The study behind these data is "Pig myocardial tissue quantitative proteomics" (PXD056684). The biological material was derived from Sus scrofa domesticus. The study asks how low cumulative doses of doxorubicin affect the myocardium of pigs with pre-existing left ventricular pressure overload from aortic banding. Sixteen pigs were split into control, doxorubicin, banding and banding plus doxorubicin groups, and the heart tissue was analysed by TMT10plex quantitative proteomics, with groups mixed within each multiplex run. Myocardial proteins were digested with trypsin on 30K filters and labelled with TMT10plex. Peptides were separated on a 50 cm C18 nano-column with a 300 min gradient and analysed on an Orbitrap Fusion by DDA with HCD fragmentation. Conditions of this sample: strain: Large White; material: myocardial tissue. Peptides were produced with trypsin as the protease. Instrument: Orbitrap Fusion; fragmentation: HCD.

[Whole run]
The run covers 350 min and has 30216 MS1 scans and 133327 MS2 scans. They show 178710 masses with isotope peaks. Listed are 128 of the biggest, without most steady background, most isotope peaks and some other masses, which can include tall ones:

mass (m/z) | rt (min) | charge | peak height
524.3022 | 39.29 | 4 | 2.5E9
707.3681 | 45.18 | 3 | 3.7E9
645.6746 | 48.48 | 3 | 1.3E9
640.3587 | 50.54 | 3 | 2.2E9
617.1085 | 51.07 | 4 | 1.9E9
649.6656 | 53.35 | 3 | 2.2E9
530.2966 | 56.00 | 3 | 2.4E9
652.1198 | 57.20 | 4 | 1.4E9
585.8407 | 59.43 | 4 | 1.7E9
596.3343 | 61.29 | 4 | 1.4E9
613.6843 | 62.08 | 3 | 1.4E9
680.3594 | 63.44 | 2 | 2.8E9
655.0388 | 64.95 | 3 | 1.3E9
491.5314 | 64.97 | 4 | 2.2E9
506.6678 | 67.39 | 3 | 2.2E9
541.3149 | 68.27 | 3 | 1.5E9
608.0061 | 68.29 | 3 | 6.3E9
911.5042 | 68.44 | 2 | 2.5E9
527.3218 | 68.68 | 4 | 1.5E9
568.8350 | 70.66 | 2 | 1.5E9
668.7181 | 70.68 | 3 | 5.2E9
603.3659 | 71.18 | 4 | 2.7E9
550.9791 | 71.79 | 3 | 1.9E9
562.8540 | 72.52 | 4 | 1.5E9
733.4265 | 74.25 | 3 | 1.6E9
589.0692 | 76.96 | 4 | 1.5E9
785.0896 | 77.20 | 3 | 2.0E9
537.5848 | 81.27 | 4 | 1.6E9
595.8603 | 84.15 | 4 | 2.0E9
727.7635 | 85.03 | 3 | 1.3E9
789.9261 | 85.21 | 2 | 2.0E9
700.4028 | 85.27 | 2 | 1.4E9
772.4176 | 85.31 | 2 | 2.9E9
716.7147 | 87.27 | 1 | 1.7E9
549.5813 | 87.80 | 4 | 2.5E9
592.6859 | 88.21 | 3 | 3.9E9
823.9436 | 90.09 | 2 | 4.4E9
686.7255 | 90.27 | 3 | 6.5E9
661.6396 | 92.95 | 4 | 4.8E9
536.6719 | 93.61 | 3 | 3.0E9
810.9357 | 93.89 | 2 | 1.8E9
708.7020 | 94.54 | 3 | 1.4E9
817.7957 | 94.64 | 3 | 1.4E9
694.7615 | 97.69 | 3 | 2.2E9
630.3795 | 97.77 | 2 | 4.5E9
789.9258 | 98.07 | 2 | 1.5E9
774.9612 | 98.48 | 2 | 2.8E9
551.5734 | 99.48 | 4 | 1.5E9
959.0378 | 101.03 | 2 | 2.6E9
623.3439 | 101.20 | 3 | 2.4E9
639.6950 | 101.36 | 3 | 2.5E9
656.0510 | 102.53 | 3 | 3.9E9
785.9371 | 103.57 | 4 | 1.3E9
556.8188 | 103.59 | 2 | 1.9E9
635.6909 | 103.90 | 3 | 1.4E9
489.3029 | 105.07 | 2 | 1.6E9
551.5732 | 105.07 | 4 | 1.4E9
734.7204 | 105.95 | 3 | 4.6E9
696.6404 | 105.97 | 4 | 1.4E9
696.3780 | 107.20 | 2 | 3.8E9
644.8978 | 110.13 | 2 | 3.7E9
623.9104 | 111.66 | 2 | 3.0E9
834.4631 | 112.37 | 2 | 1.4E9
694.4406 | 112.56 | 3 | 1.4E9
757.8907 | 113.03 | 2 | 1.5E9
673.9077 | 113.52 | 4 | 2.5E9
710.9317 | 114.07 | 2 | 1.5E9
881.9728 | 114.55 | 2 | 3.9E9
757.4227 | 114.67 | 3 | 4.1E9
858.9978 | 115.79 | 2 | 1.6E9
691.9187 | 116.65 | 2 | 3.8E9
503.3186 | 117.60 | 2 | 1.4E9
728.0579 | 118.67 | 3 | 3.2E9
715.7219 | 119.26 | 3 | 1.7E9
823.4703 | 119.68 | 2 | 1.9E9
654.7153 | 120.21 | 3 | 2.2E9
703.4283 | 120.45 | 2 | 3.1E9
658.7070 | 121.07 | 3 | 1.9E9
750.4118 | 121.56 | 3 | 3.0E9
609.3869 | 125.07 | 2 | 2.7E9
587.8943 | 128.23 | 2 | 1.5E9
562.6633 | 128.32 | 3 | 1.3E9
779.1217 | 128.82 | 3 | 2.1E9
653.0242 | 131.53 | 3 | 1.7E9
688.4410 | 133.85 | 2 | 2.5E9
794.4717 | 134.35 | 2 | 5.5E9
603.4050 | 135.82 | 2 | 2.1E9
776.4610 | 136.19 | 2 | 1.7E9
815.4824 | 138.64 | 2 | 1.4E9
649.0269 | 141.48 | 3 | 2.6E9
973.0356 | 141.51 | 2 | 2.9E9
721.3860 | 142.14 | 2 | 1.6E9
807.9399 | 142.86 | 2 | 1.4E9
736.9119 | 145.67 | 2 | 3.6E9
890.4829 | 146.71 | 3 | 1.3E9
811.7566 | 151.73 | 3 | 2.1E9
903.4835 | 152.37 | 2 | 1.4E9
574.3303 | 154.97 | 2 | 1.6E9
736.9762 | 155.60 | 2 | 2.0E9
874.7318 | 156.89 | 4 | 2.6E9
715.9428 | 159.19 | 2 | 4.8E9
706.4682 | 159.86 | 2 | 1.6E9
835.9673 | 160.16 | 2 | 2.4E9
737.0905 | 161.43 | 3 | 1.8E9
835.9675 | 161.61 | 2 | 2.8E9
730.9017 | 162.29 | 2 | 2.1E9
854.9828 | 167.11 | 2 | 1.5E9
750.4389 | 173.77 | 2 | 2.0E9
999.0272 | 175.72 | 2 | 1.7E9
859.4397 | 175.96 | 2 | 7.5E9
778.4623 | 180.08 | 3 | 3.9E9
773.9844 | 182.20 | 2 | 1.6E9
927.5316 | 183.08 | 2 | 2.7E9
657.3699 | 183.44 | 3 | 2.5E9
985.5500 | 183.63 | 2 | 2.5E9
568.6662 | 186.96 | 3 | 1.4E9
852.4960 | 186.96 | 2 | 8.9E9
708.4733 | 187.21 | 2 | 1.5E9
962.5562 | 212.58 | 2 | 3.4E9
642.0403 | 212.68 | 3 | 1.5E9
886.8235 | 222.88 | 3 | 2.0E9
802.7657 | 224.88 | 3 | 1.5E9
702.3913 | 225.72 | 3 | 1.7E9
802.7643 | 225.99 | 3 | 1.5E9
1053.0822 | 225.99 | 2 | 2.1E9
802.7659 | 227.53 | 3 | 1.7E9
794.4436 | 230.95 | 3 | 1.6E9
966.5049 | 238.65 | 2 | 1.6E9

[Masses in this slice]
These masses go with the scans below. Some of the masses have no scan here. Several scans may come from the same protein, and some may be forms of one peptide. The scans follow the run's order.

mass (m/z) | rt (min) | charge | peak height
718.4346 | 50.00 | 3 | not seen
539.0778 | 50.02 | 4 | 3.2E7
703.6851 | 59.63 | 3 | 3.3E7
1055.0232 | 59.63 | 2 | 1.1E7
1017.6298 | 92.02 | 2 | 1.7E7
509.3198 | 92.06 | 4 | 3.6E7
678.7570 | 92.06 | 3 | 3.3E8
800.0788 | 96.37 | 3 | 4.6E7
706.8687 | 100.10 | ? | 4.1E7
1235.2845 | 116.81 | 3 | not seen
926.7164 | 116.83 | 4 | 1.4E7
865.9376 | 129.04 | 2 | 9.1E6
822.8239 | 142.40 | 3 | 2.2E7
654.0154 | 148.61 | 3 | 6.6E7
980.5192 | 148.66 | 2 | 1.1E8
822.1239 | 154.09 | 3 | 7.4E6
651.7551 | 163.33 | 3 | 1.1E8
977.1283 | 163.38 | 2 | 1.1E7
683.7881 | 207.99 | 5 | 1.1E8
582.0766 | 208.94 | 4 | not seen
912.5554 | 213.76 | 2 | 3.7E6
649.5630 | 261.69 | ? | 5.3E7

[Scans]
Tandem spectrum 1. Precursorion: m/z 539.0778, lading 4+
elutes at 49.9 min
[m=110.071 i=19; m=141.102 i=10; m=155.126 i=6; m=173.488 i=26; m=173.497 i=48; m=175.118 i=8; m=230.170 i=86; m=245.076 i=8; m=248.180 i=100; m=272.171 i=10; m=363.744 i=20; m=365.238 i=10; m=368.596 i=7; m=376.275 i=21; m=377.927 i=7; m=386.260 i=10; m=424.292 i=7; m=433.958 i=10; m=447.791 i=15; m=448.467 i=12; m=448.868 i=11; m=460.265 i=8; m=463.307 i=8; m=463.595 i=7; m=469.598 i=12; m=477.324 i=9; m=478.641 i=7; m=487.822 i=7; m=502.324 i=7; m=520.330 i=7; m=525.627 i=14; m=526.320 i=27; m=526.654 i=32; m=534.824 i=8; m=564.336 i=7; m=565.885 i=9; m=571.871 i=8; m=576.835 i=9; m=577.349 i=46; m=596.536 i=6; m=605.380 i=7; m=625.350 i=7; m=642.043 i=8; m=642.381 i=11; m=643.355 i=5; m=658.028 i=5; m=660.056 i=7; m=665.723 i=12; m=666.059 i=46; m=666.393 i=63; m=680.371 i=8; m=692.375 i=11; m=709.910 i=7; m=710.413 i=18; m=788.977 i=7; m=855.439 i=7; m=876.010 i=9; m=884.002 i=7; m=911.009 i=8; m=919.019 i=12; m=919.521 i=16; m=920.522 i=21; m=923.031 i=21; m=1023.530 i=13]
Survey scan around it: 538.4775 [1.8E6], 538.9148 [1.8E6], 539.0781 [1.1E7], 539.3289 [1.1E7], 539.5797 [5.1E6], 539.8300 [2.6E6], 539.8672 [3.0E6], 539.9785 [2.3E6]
Best candidate: [TMT6plex]-WK[TMT6plex]K[TMT6plex]PAYDGGSK[TMT6plex]
Probability correct: 0.99
From: Titin (A0A8D1CN76)
Fragment annotation: 230.170 [whole tag], 376.275 [y1], 463.307 [y2], 520.330 [y3], 526.320 [b7^3+], 526.654 [b7^3+ M+1], 534.824 [prec-17^4+], 564.336 [b9^3+], 565.885 [b3^2+], 577.349 [y4], 692.375 [y5], 788.977 [b7^2+], 855.439 [y6], 1023.530 [y8]

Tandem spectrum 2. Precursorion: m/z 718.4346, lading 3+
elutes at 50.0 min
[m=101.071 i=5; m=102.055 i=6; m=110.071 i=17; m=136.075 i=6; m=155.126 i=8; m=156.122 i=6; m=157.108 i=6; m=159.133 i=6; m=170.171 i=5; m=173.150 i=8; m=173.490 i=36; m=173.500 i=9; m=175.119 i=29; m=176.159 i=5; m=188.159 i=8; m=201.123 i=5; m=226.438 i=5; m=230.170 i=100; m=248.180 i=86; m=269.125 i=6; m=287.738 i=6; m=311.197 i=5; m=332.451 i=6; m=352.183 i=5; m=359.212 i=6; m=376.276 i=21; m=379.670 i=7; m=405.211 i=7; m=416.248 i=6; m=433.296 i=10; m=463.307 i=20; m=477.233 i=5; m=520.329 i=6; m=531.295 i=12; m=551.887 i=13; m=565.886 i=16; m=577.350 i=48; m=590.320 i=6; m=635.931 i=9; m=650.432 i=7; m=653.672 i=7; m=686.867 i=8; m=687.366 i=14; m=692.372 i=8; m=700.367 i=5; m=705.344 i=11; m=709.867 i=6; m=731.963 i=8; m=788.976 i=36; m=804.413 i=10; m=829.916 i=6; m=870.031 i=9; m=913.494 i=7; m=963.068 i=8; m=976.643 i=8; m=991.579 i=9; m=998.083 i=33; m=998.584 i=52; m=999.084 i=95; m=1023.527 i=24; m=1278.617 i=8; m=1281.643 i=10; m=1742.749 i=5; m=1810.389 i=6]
The same neutral mass as scan 1, at another charge and at about the same time. Recurring here: scan 1's b3^2+, b7^2+, y1, y2, y3, y4, y5 and y8.
Best candidate: [TMT6plex]-WK[TMT6plex]K[TMT6plex]PAYDGGSK[TMT6plex]
Probability correct: 0.99
From: Titin (A0A8D1CN76)
Fragment annotation: 136.075 [Imm-Y], 230.170 [whole tag], 376.276 [y1], 416.248 [b1], 463.307 [y2], 520.329 [y3], 565.886 [b3^2+], 577.350 [y4], 692.372 [y5], 788.976 [b7^2+], 1023.527 [y8]

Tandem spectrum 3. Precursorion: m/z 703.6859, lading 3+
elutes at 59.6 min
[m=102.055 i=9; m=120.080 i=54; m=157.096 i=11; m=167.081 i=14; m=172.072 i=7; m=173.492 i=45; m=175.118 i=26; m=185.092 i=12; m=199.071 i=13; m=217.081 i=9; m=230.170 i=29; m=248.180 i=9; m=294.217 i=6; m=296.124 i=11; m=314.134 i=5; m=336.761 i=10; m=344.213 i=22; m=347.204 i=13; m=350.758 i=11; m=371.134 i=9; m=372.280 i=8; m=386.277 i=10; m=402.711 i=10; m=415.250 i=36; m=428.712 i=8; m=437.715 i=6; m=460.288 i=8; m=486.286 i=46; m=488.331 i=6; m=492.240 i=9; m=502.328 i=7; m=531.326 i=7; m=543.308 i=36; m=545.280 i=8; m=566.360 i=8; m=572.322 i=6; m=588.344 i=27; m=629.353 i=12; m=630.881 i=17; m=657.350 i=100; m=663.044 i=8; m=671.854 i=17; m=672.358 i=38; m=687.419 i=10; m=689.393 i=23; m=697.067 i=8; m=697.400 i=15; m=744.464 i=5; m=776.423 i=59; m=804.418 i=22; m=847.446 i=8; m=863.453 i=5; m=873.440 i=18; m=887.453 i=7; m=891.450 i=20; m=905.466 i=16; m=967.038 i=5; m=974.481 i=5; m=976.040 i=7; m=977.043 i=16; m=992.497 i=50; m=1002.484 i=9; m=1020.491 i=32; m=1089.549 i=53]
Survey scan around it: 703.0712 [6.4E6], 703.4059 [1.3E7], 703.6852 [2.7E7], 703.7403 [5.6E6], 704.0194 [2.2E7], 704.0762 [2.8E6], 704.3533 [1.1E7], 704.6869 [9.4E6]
Best candidate: [TMT6plex]-NAAGNFSEPSESTGAITAR
Probability correct: 0.99
From: Titin (A0A8D1CN76)
Fragment annotation: 102.055 [Imm-E], 120.080 [Imm-F], 157.096 [int(PS-28)], 167.081 [int(PS-18)], 172.072 [int(GN)], 175.118 [y1], 185.092 [int(PS)], 199.071 [int(SE-18)], 217.081 [int(SE)], 230.170 [whole tag], 296.124 [int(SEP-18)], 314.134 [int(SEP)], 344.213 [b1], 347.204 [y3], 415.250 [b2], 460.288 [y4], 486.286 [b3], 531.326 [y5], 543.308 [b4], 545.280 [y11^2+], 588.344 [y6], 629.353 [a5], 657.350 [b5], 689.393 [y7], 776.423 [y8], 804.418 [b6], 863.453 [a7], 873.440 [b7-18], 887.453 [y9-18], 891.450 [b7], 905.466 [y9], 974.481 [y10-18], 992.497 [y10], 1002.484 [b8-18], 1020.491 [b8], 1089.549 [y11]

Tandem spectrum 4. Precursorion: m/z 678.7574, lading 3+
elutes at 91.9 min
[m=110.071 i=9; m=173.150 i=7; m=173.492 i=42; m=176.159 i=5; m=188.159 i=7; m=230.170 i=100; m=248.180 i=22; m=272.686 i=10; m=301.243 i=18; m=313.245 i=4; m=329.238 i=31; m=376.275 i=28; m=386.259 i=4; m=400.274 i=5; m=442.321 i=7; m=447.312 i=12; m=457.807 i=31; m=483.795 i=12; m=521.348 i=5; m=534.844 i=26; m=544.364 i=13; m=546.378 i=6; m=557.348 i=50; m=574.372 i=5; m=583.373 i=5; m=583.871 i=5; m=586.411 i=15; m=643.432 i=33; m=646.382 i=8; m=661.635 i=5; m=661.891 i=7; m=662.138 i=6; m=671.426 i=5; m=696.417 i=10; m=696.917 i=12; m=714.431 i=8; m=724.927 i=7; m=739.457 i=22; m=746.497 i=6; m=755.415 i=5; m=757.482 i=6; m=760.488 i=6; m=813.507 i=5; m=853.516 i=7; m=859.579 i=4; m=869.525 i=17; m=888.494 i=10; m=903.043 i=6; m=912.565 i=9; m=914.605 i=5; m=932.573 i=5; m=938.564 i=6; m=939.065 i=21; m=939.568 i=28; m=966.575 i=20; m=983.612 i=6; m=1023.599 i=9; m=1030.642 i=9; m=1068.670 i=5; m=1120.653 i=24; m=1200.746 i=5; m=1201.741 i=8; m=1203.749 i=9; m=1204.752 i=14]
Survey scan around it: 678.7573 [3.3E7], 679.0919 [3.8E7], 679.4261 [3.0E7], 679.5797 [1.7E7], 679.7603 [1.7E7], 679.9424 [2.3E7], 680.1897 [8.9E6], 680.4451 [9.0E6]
Best candidate: [TMT6plex]-VLDK[TMT6plex]PGPPEGPLK[TMT6plex]
Probability correct: 0.99
From: Titin (A0A8D1CN76)
Fragment annotation: 230.170 [whole tag], 301.243 [a1], 329.238 [b1], 376.275 [y1], 442.321 [b2], 457.807 [b4^2+], 483.795 [y7^2+], 534.844 [b6^2+], 557.348 [b3], 583.373 [b7^2+], 583.871 [b7^2+ M+1], 586.411 [y3], 643.432 [y4], 696.417 [b9^2+], 696.917 [b9^2+ M+1], 724.927 [b10^2+], 739.457 [y10^2+], 853.516 [y12^2+], 869.525 [y6], 914.605 [b4], 966.575 [y7], 1023.599 [y8], 1068.670 [b6], 1120.653 [y9]

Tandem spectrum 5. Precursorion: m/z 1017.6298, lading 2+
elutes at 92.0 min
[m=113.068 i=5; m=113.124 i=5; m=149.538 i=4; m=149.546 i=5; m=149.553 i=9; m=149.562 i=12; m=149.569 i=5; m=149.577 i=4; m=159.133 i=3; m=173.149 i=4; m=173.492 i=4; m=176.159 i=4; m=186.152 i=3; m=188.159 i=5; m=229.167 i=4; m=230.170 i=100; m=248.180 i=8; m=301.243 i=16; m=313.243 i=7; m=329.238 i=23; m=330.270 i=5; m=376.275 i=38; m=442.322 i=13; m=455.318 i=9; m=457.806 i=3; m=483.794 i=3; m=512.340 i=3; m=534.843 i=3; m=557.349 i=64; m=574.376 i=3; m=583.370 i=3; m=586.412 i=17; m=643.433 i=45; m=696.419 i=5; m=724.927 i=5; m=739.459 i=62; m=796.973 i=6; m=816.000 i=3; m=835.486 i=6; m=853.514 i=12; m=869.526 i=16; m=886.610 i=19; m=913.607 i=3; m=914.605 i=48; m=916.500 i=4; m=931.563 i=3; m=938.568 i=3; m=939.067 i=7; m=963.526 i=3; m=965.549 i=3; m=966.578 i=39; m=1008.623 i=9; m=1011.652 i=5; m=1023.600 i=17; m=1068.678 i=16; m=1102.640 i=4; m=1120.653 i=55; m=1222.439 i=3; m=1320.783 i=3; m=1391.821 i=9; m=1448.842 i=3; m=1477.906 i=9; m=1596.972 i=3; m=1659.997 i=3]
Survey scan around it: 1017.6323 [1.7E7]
The same neutral mass as scan 4, at another charge and at about the same time. Recurring here: that scan's y4, y6, y7, y7^2+, y8, y9, y10^2+ and y12^2+.
Best candidate: [TMT6plex]-VLDK[TMT6plex]PGPPEGPLK[TMT6plex]
Probability correct: 0.99
From: Titin (A0A8D1CN76)
Fragment annotation: 230.170 [whole tag], 301.243 [a1], 329.238 [b1], 376.275 [y1], 442.322 [b2], 455.318 [int(K[TMT6plex]P)], 483.794 [y7^2+], 512.340 [int(K[TMT6plex]PG)], 534.843 [b6^2+], 557.349 [b3], 583.370 [b7^2+], 586.412 [y3], 643.433 [y4], 696.419 [b9^2+], 724.927 [b10^2+], 739.459 [y10^2+], 796.973 [y11^2+], 853.514 [y12^2+], 869.526 [y6], 886.610 [a4], 914.605 [b4], 966.578 [y7], 1008.623 [prec-18^2+], 1011.652 [b5], 1023.600 [y8], 1068.678 [b6], 1102.640 [y9-18], 1120.653 [y9], 1391.821 [b9], 1448.842 [b10], 1477.906 [y10]

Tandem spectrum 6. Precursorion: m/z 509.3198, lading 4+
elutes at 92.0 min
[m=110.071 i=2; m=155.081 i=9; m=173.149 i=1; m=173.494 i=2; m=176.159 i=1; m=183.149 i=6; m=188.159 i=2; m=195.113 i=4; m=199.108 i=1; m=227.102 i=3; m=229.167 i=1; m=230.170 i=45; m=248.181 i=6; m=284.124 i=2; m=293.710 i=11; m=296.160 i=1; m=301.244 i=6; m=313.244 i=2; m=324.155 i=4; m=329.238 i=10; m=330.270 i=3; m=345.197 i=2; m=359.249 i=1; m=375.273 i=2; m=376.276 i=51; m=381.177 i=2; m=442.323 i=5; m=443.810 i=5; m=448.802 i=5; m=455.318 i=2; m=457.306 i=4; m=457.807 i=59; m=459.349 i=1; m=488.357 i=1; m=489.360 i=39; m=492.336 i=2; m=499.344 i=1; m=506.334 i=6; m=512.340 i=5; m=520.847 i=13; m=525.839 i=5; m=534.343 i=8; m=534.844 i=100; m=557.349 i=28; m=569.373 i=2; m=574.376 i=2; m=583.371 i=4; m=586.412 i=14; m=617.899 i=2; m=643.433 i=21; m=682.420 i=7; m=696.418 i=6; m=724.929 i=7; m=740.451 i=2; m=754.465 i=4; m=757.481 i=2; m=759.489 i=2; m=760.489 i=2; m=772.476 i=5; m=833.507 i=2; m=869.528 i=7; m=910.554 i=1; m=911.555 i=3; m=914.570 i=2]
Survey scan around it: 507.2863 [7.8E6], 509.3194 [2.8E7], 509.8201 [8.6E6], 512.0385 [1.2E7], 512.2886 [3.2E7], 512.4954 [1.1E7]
Same neutral mass as scan 4, in a different charge state and at about the same time. Shared peaks include that scan's b6^2+, b7^2+, b9^2+, b10^2+, y1, y3, y4 and y6.
Best candidate: [TMT6plex]-VLDK[TMT6plex]PGPPEGPLK[TMT6plex]
Probability correct: 0.99
From: Titin (A0A8D1CN76)
Fragment annotation: 155.081 [int(PG)], 195.113 [int(PP)], 199.108 [int(PE-28)], 227.102 [int(PE)], 230.170 [whole tag], 284.124 [int(PEG)], 293.710 [y3^2+], 301.244 [a1], 324.155 [int(PPE)], 329.238 [b1], 359.249 [y1-17], 376.276 [y1], 381.177 [int(GPPE)], 442.323 [b2], 448.802 [b4-18^2+], 455.318 [int(K[TMT6plex]P)], 457.807 [b4^2+], 489.360 [y2], 506.334 [b5^2+], 512.340 [int(K[TMT6plex]PG)], 525.839 [b6-18^2+], 534.844 [b6^2+], 557.349 [b3], 583.371 [b7^2+], 586.412 [y3], 643.433 [y4], 696.418 [b9^2+], 724.929 [b10^2+], 754.465 [y5-18], 772.476 [y5], 869.528 [y6]

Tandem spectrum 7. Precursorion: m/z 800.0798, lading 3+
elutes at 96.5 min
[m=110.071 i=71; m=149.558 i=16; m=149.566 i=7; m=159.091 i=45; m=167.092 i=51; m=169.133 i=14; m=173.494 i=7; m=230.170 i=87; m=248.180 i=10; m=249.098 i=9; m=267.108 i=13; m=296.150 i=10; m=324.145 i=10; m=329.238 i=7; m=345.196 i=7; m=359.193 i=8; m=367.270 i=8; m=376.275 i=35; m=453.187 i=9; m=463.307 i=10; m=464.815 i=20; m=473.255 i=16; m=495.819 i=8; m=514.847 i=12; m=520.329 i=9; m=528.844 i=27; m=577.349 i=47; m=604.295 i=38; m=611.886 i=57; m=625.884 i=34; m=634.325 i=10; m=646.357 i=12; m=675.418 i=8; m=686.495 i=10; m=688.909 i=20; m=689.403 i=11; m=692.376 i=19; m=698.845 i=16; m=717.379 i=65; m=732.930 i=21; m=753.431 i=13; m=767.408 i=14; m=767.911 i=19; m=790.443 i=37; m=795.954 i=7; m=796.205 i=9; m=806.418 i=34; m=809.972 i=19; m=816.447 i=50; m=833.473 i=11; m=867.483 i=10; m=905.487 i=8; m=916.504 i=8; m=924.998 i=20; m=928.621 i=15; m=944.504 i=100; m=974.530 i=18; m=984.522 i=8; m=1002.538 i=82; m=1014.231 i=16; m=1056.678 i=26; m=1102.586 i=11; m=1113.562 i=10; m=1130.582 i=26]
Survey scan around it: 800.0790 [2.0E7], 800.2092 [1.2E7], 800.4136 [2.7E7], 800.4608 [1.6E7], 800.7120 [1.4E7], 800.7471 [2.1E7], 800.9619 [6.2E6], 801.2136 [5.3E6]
Best candidate: [TMT6plex]-DQMLVQWHEPVNDGGSK[TMT6plex]
Probability correct: 0.99
From: Titin (A0A8D1CN76)
Fragment annotation: 110.071 [Imm-H], 159.091 [Imm-W], 230.170 [whole tag], 249.098 [int(HE-18)], 267.108 [int(HE)], 296.150 [int(WH-28)], 324.145 [int(WH)], 345.196 [b1], 376.275 [y1], 453.187 [int(WHE)], 463.307 [y2], 473.255 [b2], 520.329 [y3], 577.349 [y4], 604.295 [b3], 634.325 [b8^2+], 692.376 [y5], 698.845 [b9^2+], 717.379 [b4], 806.418 [y6], 816.447 [b5], 905.487 [y7], 916.504 [a6], 944.504 [b6], 984.522 [y8-18], 1002.538 [y8], 1102.586 [a7], 1113.562 [b7-17], 1130.582 [b7]

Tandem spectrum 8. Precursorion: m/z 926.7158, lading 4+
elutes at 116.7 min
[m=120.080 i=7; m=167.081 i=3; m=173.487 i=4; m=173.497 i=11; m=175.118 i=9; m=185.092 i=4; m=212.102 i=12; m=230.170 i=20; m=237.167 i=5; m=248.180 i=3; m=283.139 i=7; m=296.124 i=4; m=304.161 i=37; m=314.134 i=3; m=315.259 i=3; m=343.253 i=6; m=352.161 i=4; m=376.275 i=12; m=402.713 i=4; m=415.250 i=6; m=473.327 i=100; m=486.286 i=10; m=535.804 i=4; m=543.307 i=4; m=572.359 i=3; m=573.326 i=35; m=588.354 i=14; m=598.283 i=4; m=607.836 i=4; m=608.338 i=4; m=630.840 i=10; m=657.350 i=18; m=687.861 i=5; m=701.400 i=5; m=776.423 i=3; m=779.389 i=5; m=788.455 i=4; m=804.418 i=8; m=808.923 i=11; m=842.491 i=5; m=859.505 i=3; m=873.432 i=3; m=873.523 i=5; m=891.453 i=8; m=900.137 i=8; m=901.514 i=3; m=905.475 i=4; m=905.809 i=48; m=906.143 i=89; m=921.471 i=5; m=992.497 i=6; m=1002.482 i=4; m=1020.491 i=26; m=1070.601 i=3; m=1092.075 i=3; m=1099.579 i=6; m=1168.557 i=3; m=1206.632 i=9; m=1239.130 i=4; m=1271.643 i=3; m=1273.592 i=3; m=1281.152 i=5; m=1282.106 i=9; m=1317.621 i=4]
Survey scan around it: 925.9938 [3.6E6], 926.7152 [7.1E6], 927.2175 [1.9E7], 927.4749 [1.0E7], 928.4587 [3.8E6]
Relative to scan 3, this peptide measures about 1594.80 Da heavier. Recurring here: that scan's b2, b3, b4, b5, b6, b7 and b8.
Best candidate: [TMT6plex]-NAAGNFSEPSESTGAITARDEIDAPNASLDPK[TMT6plex]
Probability correct: 0.90
From: Titin (A0A8D1CN76)
Fragment annotation: 120.080 [Imm-F], 230.170 [whole tag], 237.167 [y2^2+], 283.139 [int(APN)], 296.124 [int(SEP-18)], 314.134 [int(SEP)], 376.275 [y1], 415.250 [b2], 473.327 [y2], 486.286 [b3], 535.804 [y8^2+], 543.307 [b4], 588.354 [y3], 598.283 [int(PNASLD)], 657.350 [b5], 776.423 [a6], 804.418 [b6], 859.505 [y6], 873.432 [b7-18], 891.453 [b7], 992.497 [a8], 1002.482 [b8-18], 1020.491 [b8], 1070.601 [y8], 1092.075 [y19^2+], 1273.592 [b23-17^2+], 1282.106 [b23^2+], 1317.621 [b24^2+]

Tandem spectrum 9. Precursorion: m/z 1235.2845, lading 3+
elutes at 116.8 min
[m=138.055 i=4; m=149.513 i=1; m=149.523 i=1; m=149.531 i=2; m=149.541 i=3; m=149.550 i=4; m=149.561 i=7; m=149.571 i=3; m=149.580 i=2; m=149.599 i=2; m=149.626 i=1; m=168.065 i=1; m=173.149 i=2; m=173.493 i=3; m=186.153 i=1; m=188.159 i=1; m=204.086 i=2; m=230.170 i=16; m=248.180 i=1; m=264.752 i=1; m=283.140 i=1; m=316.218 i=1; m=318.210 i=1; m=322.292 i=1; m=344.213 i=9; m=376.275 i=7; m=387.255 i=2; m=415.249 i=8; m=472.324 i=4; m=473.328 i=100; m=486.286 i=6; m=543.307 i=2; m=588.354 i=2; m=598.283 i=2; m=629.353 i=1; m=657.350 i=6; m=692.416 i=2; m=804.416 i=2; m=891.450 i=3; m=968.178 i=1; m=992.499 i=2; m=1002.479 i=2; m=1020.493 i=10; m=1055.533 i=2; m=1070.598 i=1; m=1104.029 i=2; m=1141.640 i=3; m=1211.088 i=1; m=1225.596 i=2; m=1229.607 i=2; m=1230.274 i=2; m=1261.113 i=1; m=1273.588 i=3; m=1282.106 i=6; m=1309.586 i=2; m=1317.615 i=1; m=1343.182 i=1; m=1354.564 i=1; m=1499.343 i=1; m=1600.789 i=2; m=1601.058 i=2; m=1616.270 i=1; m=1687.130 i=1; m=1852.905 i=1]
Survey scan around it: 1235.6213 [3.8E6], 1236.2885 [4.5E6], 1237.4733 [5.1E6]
The same neutral mass as scan 8, at another charge and at about the same time. The peaks in common include scan 8's b7, b8, b23^2+, b24^2+, y1, y2, y3 and y8.
Best candidate: [TMT6plex]-NAAGNFSEPSESTGAITARDEIDAPNASLDPK[TMT6plex]
Probability correct: 0.90
From: Titin (A0A8D1CN76)
Fragment annotation: 230.170 [whole tag], 283.140 [int(APN)], 316.218 [a1], 344.213 [b1], 376.275 [y1], 387.255 [a2], 415.249 [b2], 473.328 [y2], 486.286 [b3], 543.307 [b4], 588.354 [y3], 598.283 [int(PNASLD)], 629.353 [a5], 657.350 [b5], 804.416 [b6], 891.450 [b7], 992.499 [a8], 1002.479 [b8-18], 1020.493 [b8], 1070.598 [y8], 1141.640 [y9], 1229.607 [prec-17^3+], 1273.588 [b23-17^2+], 1282.106 [b23^2+], 1317.615 [b24^2+], 1600.789 [y29-18^2+], 1616.270 [b30^2+]

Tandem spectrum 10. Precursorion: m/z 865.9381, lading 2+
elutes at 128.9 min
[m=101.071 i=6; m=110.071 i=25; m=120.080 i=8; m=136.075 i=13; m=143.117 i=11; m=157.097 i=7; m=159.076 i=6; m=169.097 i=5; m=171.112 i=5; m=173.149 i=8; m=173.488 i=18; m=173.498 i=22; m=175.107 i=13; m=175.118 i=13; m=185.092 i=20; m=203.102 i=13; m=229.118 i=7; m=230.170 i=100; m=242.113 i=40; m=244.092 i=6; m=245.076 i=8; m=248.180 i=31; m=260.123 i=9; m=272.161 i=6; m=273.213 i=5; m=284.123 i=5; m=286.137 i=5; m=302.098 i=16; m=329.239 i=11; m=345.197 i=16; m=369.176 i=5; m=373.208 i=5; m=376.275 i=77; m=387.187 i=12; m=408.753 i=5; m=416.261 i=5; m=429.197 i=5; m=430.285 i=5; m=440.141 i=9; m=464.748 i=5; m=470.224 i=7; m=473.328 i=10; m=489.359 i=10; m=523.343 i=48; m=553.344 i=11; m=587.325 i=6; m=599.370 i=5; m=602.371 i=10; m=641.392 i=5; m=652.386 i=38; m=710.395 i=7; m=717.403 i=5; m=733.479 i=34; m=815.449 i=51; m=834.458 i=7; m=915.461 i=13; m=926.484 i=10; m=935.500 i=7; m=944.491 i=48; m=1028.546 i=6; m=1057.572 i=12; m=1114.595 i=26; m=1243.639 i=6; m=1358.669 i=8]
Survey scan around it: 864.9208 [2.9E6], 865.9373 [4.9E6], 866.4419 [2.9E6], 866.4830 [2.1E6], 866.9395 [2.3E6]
Best candidate: TTGLDEGLEYEFK[TMT6plex]
Probability correct: 0.99
From: Titin (A0A8D1CN76)
Fragment annotation: 120.080 [Imm-F], 136.075 [Imm-Y], 143.117 [int(GL-28)], 159.076 [int(TG)], 171.112 [int(GL)], 175.107 [a2], 185.092 [b2-18], 203.102 [b2], 229.118 [int(LD)], 230.170 [whole tag], 242.113 [b3-18], 245.076 [int(DE)], 260.123 [b3], 272.161 [int(TGL)], 286.137 [int(GLD)], 302.098 [int(DEG)], 373.208 [b4], 376.275 [y1], 387.187 [int(TGLD)], 429.197 [int(EGLE)], 470.224 [b5-18], 523.343 [y2], 652.386 [y3], 815.449 [y4], 926.484 [y5-18], 944.491 [y5], 1057.572 [y6], 1114.595 [y7], 1243.639 [y8], 1358.669 [y9]

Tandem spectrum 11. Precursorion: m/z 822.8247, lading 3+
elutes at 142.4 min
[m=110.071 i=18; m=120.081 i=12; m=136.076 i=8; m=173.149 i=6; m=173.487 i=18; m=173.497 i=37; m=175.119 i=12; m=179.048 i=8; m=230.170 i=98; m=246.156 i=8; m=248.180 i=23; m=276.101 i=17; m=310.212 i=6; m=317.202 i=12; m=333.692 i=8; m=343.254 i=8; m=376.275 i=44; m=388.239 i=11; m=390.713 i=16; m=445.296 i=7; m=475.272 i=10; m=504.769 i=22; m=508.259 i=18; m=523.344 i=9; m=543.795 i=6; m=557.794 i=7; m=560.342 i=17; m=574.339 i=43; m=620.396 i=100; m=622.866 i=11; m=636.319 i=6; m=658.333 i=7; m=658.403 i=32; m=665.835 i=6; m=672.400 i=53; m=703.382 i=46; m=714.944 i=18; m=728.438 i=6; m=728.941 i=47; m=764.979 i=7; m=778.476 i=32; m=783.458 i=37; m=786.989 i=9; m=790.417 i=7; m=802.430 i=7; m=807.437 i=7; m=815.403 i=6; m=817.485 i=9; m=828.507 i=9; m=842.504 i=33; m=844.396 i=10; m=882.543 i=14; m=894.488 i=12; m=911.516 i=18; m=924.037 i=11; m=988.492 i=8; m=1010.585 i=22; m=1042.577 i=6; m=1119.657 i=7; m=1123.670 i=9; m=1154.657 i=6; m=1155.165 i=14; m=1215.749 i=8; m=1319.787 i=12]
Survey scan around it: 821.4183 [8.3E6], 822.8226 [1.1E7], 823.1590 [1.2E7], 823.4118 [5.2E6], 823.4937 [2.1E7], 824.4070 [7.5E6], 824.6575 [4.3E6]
Best candidate: [TMT6plex]-SASLDSK[TMT6plex]PVIVQYPFK[TMT6plex]
Probability correct: 0.99
From: Titin (A0A8D1CN76)
Fragment annotation: 120.081 [Imm-F], 136.076 [Imm-Y], 230.170 [whole tag], 310.212 [int(PVI)], 317.202 [b1], 376.275 [y1], 388.239 [b2], 445.296 [int(SK[TMT6plex])], 475.272 [b3], 523.344 [y2], 574.339 [b7^2+], 620.396 [y3], 622.866 [b8^2+], 672.400 [b9^2+], 703.382 [b5], 728.941 [b10^2+], 778.476 [b11^2+], 783.458 [y4], 790.417 [b6], 842.504 [b12^2+], 882.543 [y11^2+], 894.488 [y5-17], 911.516 [y5], 924.037 [b13^2+], 1010.585 [y6], 1123.670 [y7], 1319.787 [y9]

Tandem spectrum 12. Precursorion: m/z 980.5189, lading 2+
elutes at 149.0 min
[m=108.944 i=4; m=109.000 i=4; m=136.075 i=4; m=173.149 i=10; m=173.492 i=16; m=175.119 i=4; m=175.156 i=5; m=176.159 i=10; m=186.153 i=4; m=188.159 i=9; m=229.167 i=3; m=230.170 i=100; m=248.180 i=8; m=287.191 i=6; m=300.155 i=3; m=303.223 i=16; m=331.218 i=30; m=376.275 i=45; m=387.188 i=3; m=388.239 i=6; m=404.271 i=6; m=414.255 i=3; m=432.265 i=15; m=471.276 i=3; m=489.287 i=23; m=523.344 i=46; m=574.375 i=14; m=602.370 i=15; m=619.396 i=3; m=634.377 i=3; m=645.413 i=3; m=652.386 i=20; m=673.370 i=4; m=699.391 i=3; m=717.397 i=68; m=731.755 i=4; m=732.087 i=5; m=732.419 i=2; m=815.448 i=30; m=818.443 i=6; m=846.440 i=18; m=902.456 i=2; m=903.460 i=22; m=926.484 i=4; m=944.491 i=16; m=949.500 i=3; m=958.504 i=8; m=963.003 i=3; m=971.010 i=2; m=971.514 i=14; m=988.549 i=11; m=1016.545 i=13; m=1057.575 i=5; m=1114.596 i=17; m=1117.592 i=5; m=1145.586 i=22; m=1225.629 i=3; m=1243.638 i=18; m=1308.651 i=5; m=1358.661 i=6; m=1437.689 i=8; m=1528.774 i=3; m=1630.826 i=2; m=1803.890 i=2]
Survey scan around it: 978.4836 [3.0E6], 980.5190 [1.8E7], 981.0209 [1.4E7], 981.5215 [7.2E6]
Against scan 10, the neutral mass is about 229.16 Da heavier. Recurring here: that scan's y2, y3, y4, y5, y6, y7, y8 and y9. Moved by the same mass: that scan's b2 to 432.265, b3 to 489.287, b4 to 602.370.
Best candidate: [TMT6plex]-TTGLDEGLEYEFK[TMT6plex]
Probability correct: 0.99
From: Titin (A0A8D1CN76)
Fragment annotation: 136.075 [Imm-Y], 230.170 [whole tag], 300.155 [int(EGL)], 303.223 [a1], 331.218 [b1], 376.275 [y1], 387.188 [int(TGLD)], 404.271 [a2], 414.255 [b2-18], 432.265 [b2], 471.276 [b3-18], 489.287 [b3], 523.344 [y2], 574.375 [a4], 602.370 [b4], 634.377 [y3-18], 652.386 [y3], 699.391 [b5-18], 717.397 [b5], 815.448 [y4], 818.443 [a6], 846.440 [b6], 903.460 [b7], 926.484 [y5-18], 944.491 [y5], 971.514 [prec-18^2+], 988.549 [a8], 1016.545 [b8], 1057.575 [y6], 1114.596 [y7], 1117.592 [a9], 1145.586 [b9], 1225.629 [y8-18], 1243.638 [y8], 1308.651 [b10], 1358.661 [y9], 1437.689 [b11], 1528.774 [y11]

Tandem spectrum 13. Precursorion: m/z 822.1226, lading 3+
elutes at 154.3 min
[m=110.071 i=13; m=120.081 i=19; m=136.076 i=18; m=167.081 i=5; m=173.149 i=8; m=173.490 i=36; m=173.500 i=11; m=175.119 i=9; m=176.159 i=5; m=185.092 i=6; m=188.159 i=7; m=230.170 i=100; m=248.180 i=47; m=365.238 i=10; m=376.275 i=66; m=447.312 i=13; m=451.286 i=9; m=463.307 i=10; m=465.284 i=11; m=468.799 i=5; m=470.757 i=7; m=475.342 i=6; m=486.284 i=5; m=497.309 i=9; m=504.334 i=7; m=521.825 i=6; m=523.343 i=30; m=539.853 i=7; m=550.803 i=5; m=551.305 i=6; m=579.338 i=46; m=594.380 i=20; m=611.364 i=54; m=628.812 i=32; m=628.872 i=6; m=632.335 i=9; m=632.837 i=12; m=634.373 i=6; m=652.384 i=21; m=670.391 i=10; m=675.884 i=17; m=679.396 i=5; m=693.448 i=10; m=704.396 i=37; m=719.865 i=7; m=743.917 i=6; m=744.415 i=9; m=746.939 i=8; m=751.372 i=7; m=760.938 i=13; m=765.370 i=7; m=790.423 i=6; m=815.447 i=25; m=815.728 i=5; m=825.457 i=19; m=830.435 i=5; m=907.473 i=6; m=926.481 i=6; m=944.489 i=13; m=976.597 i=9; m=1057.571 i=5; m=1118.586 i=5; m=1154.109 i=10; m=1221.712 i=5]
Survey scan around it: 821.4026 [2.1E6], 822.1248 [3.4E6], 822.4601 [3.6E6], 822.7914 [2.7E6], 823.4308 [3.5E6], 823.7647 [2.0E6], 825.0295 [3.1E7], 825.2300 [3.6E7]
Relative to scan 12, this peptide measures about 504.32 Da heavier. Shared peaks include that scan's y1, y2, y3, y4, y5 and y6. Shifted by that mass: scan 12's b5 to 1221.712 (b7 here).
Best candidate: [TMT6plex]-FK[TMT6plex]TTGLDEGLEYEFK[TMT6plex]
Probability correct: 0.99
From: Titin (A0A8D1CN76)
Fragment annotation: 120.081 [Imm-F], 136.076 [Imm-Y], 230.170 [whole tag], 376.275 [y1], 468.799 [b4^2+], 497.309 [b5^2+], 523.343 [y2], 611.364 [b7^2+], 634.373 [y3-18], 652.384 [y3], 675.884 [b8^2+], 704.396 [b9^2+], 760.938 [b10^2+], 815.447 [y4], 825.457 [b11^2+], 926.481 [y5-18], 944.489 [y5], 1057.571 [y6], 1221.712 [b7]

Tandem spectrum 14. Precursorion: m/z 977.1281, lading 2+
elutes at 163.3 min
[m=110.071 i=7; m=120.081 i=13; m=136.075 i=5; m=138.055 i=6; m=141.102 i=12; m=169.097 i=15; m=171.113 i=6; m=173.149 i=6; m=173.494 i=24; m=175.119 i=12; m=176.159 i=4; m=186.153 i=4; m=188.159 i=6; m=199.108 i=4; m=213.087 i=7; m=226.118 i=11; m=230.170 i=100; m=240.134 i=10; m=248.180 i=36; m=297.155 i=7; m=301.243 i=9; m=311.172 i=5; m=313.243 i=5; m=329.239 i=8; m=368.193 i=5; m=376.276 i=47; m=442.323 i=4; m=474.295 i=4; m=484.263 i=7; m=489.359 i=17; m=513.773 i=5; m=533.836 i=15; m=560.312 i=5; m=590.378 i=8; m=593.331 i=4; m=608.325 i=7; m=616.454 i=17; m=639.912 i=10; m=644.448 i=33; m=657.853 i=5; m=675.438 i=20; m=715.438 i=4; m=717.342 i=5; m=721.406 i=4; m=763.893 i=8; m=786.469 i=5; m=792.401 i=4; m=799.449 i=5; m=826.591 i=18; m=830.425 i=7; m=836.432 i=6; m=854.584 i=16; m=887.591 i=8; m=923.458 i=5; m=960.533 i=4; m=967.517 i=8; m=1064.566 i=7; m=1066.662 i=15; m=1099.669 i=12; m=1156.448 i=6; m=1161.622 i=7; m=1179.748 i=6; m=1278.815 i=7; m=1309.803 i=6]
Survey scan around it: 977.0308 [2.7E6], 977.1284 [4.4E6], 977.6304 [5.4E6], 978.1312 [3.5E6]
Best candidate: [TMT6plex]-GK[TMT6plex]PIPDIVWLK[TMT6plex]
Probability correct: 0.99
From: Titin (A0A8D1CN76)
Fragment annotation: 230.170 [whole tag], 376.276 [y1], 489.359 [y2], 533.836 [b6^2+], 590.378 [b7^2+], 616.454 [a2], 639.912 [b8^2+], 644.448 [b2], 675.438 [y3], 826.591 [a4], 854.584 [b4], 887.591 [y5], 1066.662 [b6], 1099.669 [y7], 1179.748 [b7], 1278.815 [b8], 1309.803 [y9]

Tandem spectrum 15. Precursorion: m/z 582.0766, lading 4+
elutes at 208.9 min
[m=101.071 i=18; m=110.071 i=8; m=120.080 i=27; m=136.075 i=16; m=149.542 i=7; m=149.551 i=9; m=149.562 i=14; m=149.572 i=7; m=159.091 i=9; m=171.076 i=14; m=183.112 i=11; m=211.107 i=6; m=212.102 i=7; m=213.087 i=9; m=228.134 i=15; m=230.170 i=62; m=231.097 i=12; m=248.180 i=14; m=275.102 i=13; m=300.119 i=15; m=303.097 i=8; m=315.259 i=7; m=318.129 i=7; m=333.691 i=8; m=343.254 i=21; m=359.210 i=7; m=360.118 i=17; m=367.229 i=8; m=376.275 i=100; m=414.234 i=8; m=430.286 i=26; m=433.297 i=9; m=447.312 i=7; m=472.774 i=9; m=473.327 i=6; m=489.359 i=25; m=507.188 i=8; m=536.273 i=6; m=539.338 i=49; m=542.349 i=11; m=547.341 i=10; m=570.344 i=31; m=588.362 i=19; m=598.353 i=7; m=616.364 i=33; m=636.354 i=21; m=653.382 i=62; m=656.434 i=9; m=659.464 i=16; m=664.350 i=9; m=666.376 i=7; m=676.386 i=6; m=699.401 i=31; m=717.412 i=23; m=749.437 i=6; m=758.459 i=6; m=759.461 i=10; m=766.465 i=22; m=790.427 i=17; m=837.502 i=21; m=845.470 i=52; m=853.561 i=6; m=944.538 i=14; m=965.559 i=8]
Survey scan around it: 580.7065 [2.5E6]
Best candidate: [TMT6plex]-LSWTQVSTEVQALNYK[TMT6plex]
Probability correct: 0.99
From: Titin (A0A8D1CN76)
Fragment annotation: 101.071 [Imm-Q], 136.075 [Imm-Y], 159.091 [Imm-W], 213.087 [int(TE-18)], 228.134 [int(QV)], 230.170 [whole tag], 231.097 [int(TE)], 300.119 [int(STE-18)], 315.259 [a1], 318.129 [int(STE)], 343.254 [b1], 376.275 [y1], 430.286 [b2], 539.338 [y2], 598.353 [b3-18], 616.364 [b3], 636.354 [y3-17], 653.382 [y3], 699.401 [b4-18], 717.412 [b4], 749.437 [y4-17], 766.465 [y4], 837.502 [y5], 845.470 [b5], 944.538 [b6], 965.559 [y6]

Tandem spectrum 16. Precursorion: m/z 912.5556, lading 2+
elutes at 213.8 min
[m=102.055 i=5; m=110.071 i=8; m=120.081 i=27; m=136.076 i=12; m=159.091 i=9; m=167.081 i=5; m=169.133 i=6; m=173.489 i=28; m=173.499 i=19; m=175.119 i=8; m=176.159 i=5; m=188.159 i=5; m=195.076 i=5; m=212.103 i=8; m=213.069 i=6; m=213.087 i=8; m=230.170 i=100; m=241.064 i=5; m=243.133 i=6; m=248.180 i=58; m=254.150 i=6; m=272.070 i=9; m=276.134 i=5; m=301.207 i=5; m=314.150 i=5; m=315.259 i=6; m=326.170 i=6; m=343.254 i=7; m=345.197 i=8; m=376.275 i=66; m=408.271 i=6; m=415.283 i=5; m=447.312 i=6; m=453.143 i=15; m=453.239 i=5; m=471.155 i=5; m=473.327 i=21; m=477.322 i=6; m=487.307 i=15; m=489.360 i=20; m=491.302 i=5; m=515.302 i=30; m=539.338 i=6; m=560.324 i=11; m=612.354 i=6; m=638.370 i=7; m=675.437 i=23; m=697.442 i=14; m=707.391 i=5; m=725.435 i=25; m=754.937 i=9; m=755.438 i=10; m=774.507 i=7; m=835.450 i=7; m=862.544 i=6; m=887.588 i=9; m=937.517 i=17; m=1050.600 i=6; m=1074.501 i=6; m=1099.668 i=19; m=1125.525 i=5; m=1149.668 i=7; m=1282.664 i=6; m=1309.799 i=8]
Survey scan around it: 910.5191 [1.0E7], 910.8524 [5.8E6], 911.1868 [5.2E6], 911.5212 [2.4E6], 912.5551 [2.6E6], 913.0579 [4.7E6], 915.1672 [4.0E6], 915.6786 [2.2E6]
Compared with scan 14, the neutral mass is about 129.14 Da lighter. Recurring here: scan 14's y1, y2, y3, y5, y7 and y9. Moved by the same mass: that scan's b2 to 515.302, b4 to 725.435, b6 to 937.517, b7 to 1050.600, b8 to 1149.668.
Best candidate: [TMT6plex]-GK[Succinyl]PIPDIVWLK[TMT6plex]
Probability correct: 0.90
From: Titin (A0A8D1CN76)
Fragment annotation: 159.091 [Imm-W], 230.170 [whole tag], 326.170 [int(IPD)], 376.275 [y1], 487.307 [a2], 489.360 [y2], 515.302 [b2], 612.354 [b3], 675.437 [y3], 697.442 [a4], 725.435 [b4], 774.507 [y4], 887.588 [y5], 937.517 [b6], 1050.600 [b7], 1099.668 [y7], 1149.668 [b8], 1309.799 [y9]

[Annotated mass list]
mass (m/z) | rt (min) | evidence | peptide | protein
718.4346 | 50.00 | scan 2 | [TMT6plex]-WK[TMT6plex]K[TMT6plex]PAYDGGSK[TMT6plex] | Titin (A0A8D1CN76)
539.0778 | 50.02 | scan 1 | [TMT6plex]-WK[TMT6plex]K[TMT6plex]PAYDGGSK[TMT6plex] | Titin (A0A8D1CN76)
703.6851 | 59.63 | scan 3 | [TMT6plex]-NAAGNFSEPSESTGAITAR | Titin (A0A8D1CN76)
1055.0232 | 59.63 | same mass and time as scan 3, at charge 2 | [TMT6plex]-NAAGNFSEPSESTGAITAR | Titin (A0A8D1CN76)
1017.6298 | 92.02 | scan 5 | [TMT6plex]-VLDK[TMT6plex]PGPPEGPLK[TMT6plex] | Titin (A0A8D1CN76)
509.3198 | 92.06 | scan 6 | [TMT6plex]-VLDK[TMT6plex]PGPPEGPLK[TMT6plex] | Titin (A0A8D1CN76)
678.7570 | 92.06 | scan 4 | [TMT6plex]-VLDK[TMT6plex]PGPPEGPLK[TMT6plex] | Titin (A0A8D1CN76)
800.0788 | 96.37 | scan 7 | [TMT6plex]-DQMLVQWHEPVNDGGSK[TMT6plex] | Titin (A0A8D1CN76)
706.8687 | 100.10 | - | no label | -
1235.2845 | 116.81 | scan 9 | [TMT6plex]-NAAGNFSEPSESTGAITARDEIDAPNASLDPK[TMT6plex] | Titin (A0A8D1CN76)
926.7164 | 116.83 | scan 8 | [TMT6plex]-NAAGNFSEPSESTGAITARDEIDAPNASLDPK[TMT6plex] | Titin (A0A8D1CN76)
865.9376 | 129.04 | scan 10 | TTGLDEGLEYEFK[TMT6plex] | Titin (A0A8D1CN76)
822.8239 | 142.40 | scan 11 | [TMT6plex]-SASLDSK[TMT6plex]PVIVQYPFK[TMT6plex] | Titin (A0A8D1CN76)
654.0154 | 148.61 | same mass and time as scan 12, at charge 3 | [TMT6plex]-TTGLDEGLEYEFK[TMT6plex] | Titin (A0A8D1CN76)
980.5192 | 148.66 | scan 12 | [TMT6plex]-TTGLDEGLEYEFK[TMT6plex] | Titin (A0A8D1CN76)
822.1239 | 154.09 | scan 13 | [TMT6plex]-FK[TMT6plex]TTGLDEGLEYEFK[TMT6plex] | Titin (A0A8D1CN76)
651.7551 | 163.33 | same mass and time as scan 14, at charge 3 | [TMT6plex]-GK[TMT6plex]PIPDIVWLK[TMT6plex] | Titin (A0A8D1CN76)
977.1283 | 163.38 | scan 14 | [TMT6plex]-GK[TMT6plex]PIPDIVWLK[TMT6plex] | Titin (A0A8D1CN76)
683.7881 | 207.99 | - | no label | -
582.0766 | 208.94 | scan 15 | [TMT6plex]-LSWTQVSTEVQALNYK[TMT6plex] | Titin (A0A8D1CN76)
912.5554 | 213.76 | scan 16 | [TMT6plex]-GK[Succinyl]PIPDIVWLK[TMT6plex] | Titin (A0A8D1CN76)
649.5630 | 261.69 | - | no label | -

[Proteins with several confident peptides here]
- Scans 1, 2, 3, 4, 5, 6, 7, 8, 9, 10, 11, 12, 13, 14, 15 and 16: 10 peptides of Titin (A0A8D1CN76). These scans cover residues 18085-18100, 18116-18132, 18161-18175, 18220-18230, 18278-18309, 18330-18340, 18395-18407 and 18444-18459 of its 27023 residues.